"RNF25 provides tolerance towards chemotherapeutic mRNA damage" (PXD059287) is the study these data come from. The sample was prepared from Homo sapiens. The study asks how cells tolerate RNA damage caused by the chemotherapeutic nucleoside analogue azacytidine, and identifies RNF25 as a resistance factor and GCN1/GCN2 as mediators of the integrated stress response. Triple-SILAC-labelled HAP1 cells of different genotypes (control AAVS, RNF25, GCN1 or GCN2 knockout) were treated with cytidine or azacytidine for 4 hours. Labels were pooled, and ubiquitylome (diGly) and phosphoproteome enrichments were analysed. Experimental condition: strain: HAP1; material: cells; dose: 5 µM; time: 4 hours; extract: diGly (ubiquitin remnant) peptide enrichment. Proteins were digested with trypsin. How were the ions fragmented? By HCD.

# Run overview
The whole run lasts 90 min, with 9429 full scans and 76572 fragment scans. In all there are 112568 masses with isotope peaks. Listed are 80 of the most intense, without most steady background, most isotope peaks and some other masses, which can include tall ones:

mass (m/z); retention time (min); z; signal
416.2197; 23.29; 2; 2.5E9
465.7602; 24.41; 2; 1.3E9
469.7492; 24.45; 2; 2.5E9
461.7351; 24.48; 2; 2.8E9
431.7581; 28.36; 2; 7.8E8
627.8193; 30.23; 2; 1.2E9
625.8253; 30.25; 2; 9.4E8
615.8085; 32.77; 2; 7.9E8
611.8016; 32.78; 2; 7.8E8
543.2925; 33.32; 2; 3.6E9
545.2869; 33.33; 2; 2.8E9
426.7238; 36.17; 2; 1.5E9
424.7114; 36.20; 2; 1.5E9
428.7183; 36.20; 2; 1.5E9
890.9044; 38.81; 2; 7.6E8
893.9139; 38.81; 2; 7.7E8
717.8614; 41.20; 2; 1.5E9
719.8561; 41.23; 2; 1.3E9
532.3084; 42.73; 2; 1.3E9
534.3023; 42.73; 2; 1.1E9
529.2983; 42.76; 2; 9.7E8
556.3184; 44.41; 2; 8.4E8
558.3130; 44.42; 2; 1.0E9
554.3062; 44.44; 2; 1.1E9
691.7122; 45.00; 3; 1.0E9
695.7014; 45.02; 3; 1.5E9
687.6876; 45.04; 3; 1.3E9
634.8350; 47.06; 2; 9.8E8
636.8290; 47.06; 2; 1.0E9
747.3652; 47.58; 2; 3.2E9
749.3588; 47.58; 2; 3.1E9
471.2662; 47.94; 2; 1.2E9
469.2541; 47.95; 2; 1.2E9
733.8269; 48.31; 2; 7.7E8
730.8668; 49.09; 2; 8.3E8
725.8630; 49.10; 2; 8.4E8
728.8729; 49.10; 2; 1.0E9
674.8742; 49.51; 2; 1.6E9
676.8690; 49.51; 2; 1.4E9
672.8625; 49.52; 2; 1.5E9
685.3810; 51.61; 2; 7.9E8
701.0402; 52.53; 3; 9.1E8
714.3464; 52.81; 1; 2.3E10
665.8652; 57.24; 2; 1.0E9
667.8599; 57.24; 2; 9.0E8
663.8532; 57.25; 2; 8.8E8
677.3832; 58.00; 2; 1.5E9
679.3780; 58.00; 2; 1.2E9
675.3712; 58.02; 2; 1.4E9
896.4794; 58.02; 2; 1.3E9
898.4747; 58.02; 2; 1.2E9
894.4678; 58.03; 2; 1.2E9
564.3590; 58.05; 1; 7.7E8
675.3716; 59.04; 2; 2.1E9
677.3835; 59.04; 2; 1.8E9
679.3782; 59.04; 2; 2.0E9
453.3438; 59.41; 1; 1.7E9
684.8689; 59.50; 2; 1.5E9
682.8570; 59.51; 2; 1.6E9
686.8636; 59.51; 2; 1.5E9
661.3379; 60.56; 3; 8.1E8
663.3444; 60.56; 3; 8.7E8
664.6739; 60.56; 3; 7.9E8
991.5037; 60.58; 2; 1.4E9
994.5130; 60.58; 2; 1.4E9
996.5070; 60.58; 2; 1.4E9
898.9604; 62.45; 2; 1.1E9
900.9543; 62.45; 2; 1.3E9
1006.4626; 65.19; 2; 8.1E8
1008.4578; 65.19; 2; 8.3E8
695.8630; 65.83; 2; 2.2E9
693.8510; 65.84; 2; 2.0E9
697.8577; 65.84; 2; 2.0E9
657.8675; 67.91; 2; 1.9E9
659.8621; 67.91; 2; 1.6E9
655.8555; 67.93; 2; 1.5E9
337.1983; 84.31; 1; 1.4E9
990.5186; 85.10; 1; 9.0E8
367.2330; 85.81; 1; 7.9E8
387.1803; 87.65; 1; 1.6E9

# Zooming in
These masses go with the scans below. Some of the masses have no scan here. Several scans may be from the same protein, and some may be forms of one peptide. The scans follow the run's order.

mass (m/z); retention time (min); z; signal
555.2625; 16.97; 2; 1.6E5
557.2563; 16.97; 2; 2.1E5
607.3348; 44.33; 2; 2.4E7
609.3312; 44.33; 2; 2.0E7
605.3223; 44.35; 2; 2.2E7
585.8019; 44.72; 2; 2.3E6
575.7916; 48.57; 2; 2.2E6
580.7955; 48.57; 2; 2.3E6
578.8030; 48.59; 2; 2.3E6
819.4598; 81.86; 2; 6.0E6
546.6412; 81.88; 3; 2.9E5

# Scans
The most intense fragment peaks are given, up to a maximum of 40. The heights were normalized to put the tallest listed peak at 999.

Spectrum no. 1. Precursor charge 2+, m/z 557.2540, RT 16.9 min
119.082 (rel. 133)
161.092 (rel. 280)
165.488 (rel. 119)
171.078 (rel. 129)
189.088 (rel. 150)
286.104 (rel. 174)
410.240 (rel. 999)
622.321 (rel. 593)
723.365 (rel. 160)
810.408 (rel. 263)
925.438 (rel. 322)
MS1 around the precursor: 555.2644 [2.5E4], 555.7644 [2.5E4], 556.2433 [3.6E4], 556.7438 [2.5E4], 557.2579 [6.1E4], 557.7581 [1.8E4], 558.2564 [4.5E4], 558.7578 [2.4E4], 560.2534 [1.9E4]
Fragment annotation: 410.240 -> y3; 622.321 -> y5; 925.438 -> y8; 161.092 -> a2; 810.408 -> y7; 286.104 -> b3-H2O; 723.365 -> y6; 189.088 -> b2; 171.078 -> b2-H2O
Possible peptides:
1. TSDSTPDPQR(+10.01) (confident, 99%)
From: Nuclear pore complex protein Nup98-Nup96 (NUP98, P52948)

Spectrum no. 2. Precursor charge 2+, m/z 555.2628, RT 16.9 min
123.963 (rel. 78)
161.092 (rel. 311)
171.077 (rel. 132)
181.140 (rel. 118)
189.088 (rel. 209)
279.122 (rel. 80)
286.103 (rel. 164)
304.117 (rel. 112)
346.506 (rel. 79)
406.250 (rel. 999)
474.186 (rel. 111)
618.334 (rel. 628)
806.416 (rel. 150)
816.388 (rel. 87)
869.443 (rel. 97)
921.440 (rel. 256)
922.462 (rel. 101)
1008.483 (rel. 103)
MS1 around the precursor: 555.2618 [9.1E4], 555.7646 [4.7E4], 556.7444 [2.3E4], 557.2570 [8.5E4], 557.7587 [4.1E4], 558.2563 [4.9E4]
Against scan 1, the neutral mass is about 3.98 Da lighter. The peaks in common include scan 1's b2. Shifted by that mass: scan 1's y3 to 406.250, y5 to 618.334, y7 to 806.416, y8 to 921.440.
Fragment annotation: 406.250 -> y3; 618.334 -> y5; 161.092 -> a2; 921.440 -> y8; 189.088 -> b2; 286.103 -> b3-H2O; 806.416 -> y7; 171.077 -> b2-H2O; 181.140 -> y1; 304.117 -> b3; 474.186 -> b5-H2O; 1008.483 -> y9
Possible peptides:
1. TSDSTPDPQR(+6.02) (confident, 99%)
From: Nuclear pore complex protein Nup98-Nup96 (NUP98, P52948)

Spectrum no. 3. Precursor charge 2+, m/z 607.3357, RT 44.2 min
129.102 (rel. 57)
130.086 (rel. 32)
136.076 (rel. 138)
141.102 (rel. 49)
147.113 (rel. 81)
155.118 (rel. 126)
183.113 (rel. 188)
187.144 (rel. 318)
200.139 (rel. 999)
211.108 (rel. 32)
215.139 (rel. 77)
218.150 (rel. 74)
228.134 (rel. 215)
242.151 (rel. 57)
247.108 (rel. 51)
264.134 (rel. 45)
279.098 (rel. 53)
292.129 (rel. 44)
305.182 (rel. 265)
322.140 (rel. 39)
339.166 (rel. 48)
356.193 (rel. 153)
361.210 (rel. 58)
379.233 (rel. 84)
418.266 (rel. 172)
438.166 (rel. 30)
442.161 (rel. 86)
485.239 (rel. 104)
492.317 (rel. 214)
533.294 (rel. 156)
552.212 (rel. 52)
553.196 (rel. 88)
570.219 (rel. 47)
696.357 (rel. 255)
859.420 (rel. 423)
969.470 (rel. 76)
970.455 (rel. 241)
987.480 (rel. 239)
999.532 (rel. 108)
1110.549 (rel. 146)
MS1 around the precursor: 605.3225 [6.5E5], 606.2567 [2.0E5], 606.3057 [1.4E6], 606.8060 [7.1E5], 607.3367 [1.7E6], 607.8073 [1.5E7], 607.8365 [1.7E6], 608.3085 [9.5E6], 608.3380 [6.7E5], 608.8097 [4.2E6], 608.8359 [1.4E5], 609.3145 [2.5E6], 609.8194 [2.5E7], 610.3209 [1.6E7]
Fragment annotation: none
Possible peptides: unknown

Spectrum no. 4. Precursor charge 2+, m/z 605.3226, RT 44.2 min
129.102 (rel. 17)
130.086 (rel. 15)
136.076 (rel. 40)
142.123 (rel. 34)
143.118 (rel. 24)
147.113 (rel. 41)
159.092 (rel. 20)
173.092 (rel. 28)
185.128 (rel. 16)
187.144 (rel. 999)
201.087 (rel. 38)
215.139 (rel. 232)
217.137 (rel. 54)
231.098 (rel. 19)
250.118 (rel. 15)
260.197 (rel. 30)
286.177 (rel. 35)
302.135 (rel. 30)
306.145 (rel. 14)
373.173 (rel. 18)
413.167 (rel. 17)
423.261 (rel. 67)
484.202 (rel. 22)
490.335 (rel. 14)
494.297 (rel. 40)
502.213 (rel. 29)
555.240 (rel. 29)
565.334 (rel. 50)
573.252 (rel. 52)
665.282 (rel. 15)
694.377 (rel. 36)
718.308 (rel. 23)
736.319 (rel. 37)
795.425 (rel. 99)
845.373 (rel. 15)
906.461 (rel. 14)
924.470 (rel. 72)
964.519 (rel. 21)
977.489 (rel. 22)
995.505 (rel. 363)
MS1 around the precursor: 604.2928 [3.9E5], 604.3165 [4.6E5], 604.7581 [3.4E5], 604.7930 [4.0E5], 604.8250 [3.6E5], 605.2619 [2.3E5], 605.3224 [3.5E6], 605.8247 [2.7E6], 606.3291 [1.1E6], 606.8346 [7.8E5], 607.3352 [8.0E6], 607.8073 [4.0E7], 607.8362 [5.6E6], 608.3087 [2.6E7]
Fragment annotation: 187.144 -> a2; 995.505 -> y9; 215.139 -> b2; 795.425 -> y7; 924.470 -> y8; 423.261 -> y3; 565.334 -> y5; 147.113 -> y1; 494.297 -> y4; 136.076 -> imm(Y); 201.087 -> int. AE; 694.377 -> y6; 286.177 -> b3; 260.197 -> y2; 302.135 -> int. AET; 173.092 -> int. AE-CO; 977.489 -> y9-H2O; 231.098 -> int. ET; 373.173 -> int. TEAA; 129.102 -> y1-H2O; 185.128 -> int. IA; 130.086 -> y1-NH3; 306.145 -> int. AAY; 906.461 -> y8-H2O
Possible peptides:
1. TIAETEAAYLK (confident, 99%)
From: Microtubule nucleation factor SSNA1 (SSNA1, O43805)

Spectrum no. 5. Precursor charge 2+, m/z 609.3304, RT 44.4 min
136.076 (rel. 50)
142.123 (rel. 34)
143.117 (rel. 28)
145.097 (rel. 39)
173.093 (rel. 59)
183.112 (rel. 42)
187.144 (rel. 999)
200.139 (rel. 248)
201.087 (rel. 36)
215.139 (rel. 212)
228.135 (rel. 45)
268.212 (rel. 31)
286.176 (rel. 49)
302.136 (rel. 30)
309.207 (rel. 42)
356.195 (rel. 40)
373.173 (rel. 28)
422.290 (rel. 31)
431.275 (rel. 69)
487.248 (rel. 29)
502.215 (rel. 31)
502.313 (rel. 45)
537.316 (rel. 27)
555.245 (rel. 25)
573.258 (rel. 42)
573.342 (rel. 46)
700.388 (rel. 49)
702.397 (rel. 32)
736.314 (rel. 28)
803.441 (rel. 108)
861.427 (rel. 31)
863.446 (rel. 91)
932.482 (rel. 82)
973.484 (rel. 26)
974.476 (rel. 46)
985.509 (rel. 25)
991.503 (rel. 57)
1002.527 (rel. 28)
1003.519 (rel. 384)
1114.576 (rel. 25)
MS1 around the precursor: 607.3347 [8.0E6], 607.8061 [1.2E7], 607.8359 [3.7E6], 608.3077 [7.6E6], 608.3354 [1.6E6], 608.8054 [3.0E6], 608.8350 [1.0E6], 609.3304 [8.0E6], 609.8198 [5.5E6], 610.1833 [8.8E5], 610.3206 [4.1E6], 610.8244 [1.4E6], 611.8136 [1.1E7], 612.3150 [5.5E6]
Against scan 4, this peptide measures about 8.02 Da heavier. Shared peaks include scan 4's b2 and b3. Shifted by that mass: that scan's y2 to 268.212, y3 to 431.275, y4 to 502.313, y6 to 702.397, y7 to 803.441.
Fragment annotation: 187.144 -> a2; 1003.519 -> y9; 215.139 -> b2; 803.441 -> y7; 932.482 -> y8; 431.275 -> y3; 173.093 -> int. AE-CO; 136.076 -> imm(Y); 286.176 -> b3; 502.313 -> y4; 201.087 -> int. AE; 702.397 -> y6; 268.212 -> y2; 302.136 -> int. AET; 373.173 -> int. TEAA; 985.509 -> y9-H2O
Possible peptides:
1. TIAETEAAYLK(+8.01) (confident, 99%)
From: Microtubule nucleation factor SSNA1 (SSNA1, O43805)

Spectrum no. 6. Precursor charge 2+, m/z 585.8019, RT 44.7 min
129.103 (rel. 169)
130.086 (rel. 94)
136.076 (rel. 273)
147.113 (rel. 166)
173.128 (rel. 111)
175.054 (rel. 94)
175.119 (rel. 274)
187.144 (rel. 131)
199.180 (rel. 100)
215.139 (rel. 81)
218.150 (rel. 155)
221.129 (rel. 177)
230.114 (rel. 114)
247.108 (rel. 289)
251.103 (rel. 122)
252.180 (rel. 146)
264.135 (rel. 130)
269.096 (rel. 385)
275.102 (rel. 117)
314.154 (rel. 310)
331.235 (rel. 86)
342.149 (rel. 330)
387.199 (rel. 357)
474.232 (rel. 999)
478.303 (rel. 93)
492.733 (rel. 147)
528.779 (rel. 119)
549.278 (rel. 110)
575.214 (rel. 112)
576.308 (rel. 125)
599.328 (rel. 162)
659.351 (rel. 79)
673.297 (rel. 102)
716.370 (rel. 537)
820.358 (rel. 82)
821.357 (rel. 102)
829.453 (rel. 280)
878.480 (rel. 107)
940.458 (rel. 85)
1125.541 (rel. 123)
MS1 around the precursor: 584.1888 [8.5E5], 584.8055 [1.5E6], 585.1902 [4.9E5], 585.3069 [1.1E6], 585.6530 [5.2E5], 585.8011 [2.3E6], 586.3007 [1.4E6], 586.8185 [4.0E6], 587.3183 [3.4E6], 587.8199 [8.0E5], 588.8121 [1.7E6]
Fragment annotation: 474.232 -> y4; 716.370 -> y5; 387.199 -> y3; 342.149 -> b2; 314.154 -> a2; 829.453 -> y6; 175.119 -> y1
Possible peptides:
1. C[+125.0477]LIK[+114.0429]SPDR (probable, 90%)
From: Nuclear pore complex protein Nup98-Nup96 (NUP98, P52948)

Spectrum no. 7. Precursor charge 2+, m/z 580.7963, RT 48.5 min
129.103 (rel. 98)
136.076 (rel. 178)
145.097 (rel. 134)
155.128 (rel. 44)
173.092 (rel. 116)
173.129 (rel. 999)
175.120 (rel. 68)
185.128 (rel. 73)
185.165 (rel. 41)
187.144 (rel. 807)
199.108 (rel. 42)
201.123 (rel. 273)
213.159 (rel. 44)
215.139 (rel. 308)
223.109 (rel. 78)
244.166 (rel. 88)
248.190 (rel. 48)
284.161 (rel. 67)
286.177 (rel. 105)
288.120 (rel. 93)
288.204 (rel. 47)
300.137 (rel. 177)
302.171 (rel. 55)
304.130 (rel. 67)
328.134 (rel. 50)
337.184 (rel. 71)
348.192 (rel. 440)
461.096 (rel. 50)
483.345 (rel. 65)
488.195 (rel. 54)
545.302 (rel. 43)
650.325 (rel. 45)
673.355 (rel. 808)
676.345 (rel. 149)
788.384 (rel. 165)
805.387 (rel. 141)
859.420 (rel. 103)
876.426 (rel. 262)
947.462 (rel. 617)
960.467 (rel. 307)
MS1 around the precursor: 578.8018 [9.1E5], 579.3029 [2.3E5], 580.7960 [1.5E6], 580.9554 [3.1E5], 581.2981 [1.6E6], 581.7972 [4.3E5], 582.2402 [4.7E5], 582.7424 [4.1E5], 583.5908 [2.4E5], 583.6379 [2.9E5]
Fragment annotation: 173.129 -> a2; 673.355 -> y5; 187.144 -> int. IT-CO; 348.192 -> y2; 215.139 -> int. IT; 960.467 -> y8; 201.123 -> b2; 136.076 -> imm(Y); 788.384 -> y6; 145.097 -> int. TA-CO; 173.092 -> int. TA; 286.177 -> int. ITA; 859.420 -> y7; 288.120 -> int. TAD; 185.128 -> y1; 337.184 -> y5++; 284.161 -> b3-H2O; 302.171 -> b3
Possible peptides:
1. SITADPLDYR(+10.01) (confident, 99%)
From: Nuclear pore complex protein Nup98-Nup96 (NUP98, P52948)

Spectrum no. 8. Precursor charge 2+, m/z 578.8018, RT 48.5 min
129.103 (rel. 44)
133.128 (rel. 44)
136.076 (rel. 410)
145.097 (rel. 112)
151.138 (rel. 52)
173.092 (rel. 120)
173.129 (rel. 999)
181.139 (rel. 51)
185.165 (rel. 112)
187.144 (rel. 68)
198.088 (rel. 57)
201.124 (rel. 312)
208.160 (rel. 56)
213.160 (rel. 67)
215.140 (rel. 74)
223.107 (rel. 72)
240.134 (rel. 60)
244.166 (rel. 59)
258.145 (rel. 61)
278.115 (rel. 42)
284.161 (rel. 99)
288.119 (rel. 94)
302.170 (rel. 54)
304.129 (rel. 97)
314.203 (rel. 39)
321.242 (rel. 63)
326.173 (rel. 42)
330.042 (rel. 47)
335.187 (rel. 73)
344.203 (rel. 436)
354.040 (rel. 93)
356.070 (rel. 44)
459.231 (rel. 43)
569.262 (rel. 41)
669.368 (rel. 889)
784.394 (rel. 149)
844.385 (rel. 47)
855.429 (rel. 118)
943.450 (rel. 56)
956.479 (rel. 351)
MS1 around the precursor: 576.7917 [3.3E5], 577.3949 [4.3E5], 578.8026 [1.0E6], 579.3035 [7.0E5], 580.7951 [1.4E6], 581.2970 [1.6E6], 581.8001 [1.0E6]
Against scan 7, this peptide measures about 3.99 Da lighter. Recurring here: scan 7's b2 and b3. Shifted by that mass, divided by the ion's charge: that scan's y1 to 181.139, y2 to 344.203, y5 to 669.368, y5++ to 335.187, y6 to 784.394.
Fragment annotation: 173.129 -> a2; 669.368 -> y5; 344.203 -> y2; 136.076 -> imm(Y); 956.479 -> y8; 201.124 -> b2; 784.394 -> y6; 173.092 -> int. TA; 855.429 -> y7; 145.097 -> int. TA-CO; 284.161 -> b3-H2O; 288.119 -> int. TAD; 215.140 -> int. IT; 335.187 -> y5++; 187.144 -> int. IT-CO; 302.170 -> b3; 181.139 -> y1; 459.231 -> y3; 326.173 -> int. DPL
Possible peptides:
1. SITADPLDYR(+6.02) (confident, 99%)
From: Nuclear pore complex protein Nup98-Nup96 (NUP98, P52948)

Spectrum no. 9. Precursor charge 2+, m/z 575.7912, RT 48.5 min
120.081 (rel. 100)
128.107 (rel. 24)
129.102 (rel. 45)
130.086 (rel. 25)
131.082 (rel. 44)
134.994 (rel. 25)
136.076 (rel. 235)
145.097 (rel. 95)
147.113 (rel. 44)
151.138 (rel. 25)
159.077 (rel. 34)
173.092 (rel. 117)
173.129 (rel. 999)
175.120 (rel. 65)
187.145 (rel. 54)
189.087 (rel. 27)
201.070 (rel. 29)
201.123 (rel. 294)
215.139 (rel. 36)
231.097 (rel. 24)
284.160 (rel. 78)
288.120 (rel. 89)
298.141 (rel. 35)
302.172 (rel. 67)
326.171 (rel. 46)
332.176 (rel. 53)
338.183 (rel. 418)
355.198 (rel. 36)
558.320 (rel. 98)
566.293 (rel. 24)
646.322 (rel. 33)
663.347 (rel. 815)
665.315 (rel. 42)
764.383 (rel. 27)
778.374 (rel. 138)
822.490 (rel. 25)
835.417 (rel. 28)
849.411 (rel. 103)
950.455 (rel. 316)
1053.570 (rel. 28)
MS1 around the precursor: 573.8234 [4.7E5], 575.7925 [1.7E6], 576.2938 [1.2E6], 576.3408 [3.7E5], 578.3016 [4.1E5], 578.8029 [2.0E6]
Against scan 8, this peptide measures about 6.02 Da lighter. Shared peaks include that scan's b2 and b3. Moved by the same mass, divided by the ion's charge: scan 8's y1 to 175.120, y2 to 338.183, y5 to 663.347, y5++ to 332.176, y6 to 778.374.
Fragment annotation: 173.129 -> a2; 663.347 -> y5; 338.183 -> y2; 950.455 -> y8; 201.123 -> b2; 136.076 -> imm(Y); 778.374 -> y6; 173.092 -> int. TA; 849.411 -> y7; 145.097 -> int. TA-CO; 288.120 -> int. TAD; 284.160 -> b3-H2O; 302.172 -> b3; 175.120 -> y1; 187.145 -> int. IT-CO; 332.176 -> y5++; 326.171 -> int. DPL; 215.139 -> int. IT; 355.198 -> b4-H2O; 646.322 -> y5-NH3; 566.293 -> y4
Possible peptides:
1. SITADPLDYR (confident, 99%)
From: Nuclear pore complex protein Nup98-Nup96 (NUP98, P52948)

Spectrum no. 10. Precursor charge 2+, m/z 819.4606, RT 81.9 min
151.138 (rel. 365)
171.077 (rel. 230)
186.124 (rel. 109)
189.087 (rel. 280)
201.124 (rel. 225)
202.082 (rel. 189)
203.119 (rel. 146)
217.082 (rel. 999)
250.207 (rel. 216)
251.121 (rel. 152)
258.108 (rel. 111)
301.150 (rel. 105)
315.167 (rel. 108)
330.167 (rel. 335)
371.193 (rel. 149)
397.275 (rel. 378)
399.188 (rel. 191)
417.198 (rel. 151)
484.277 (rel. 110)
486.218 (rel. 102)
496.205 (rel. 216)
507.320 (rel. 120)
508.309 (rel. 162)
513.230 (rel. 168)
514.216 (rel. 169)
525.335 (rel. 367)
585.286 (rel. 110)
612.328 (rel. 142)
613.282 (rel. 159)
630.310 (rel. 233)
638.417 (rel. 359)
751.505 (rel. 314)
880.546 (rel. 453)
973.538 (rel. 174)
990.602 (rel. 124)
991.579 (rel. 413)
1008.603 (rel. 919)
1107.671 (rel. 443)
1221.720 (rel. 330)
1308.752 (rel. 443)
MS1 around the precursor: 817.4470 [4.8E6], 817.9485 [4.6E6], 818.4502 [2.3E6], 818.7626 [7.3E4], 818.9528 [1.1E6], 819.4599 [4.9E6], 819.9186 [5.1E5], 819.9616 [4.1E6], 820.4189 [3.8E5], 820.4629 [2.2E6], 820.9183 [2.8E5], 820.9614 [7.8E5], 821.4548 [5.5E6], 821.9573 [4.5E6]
Fragment annotation: 217.082 -> b2; 1008.603 -> y8; 880.546 -> y7; 1107.671 -> y9; 1308.752 -> y11; 991.579 -> y8-NH3; 397.275 -> y3; 525.335 -> y4; 151.138 -> y1; 638.417 -> y5; 330.167 -> b3; 1221.720 -> y10; 751.505 -> y6; 189.087 -> a2; 630.310 -> b6; 201.124 -> int. LS; 250.207 -> y2; 399.188 -> b4-H2O; 202.082 -> int. SN; 514.216 -> b5-NH3; 513.230 -> b5-H2O; 508.309 -> y4-NH3; 613.282 -> b6-NH3; 417.198 -> b4; 371.193 -> int. QEL; 990.602 -> y8-H2O; 507.320 -> y4-H2O; 258.108 -> int. QE; 484.277 -> int. QELL; 315.167 -> int. LSN; 301.150 -> int. SNV
Possible peptides:
1. TDLSNVQELLQFVK(+4.03) (confident, 99%)
From: Protein O-glucosyltransferase 1 (POGLUT1, Q8NBL1)

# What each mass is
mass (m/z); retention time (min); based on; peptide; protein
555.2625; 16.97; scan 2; TSDSTPDPQR(+6.02); NUP98
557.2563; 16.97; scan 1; TSDSTPDPQR(+10.01); NUP98
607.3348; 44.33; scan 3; unlabelled; -
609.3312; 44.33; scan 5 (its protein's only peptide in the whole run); TIAETEAAYLK(+8.01); SSNA1 (rests on one peptide)
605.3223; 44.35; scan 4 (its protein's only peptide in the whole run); TIAETEAAYLK; SSNA1 (rests on one peptide)
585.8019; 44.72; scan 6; C[+125.0477]LIK[+114.0429]SPDR; NUP98
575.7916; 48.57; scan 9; SITADPLDYR; NUP98
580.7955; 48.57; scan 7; SITADPLDYR(+10.01); NUP98
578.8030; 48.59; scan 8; SITADPLDYR(+6.02); NUP98
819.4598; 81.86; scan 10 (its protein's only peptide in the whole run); TDLSNVQELLQFVK(+4.03); POGLUT1 (rests on one peptide)
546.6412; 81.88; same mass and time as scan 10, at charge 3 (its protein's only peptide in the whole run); TDLSNVQELLQFVK(+4.03); POGLUT1 (rests on one peptide)

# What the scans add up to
- Scans 1, 2, 6, 7, 8 and 9: 3 peptides of Nuclear pore complex protein Nup98-Nup96 (NUP98, P52948). These scans cover residues 835-842, 1514-1523 and 1768-1777 of its 1817 residues.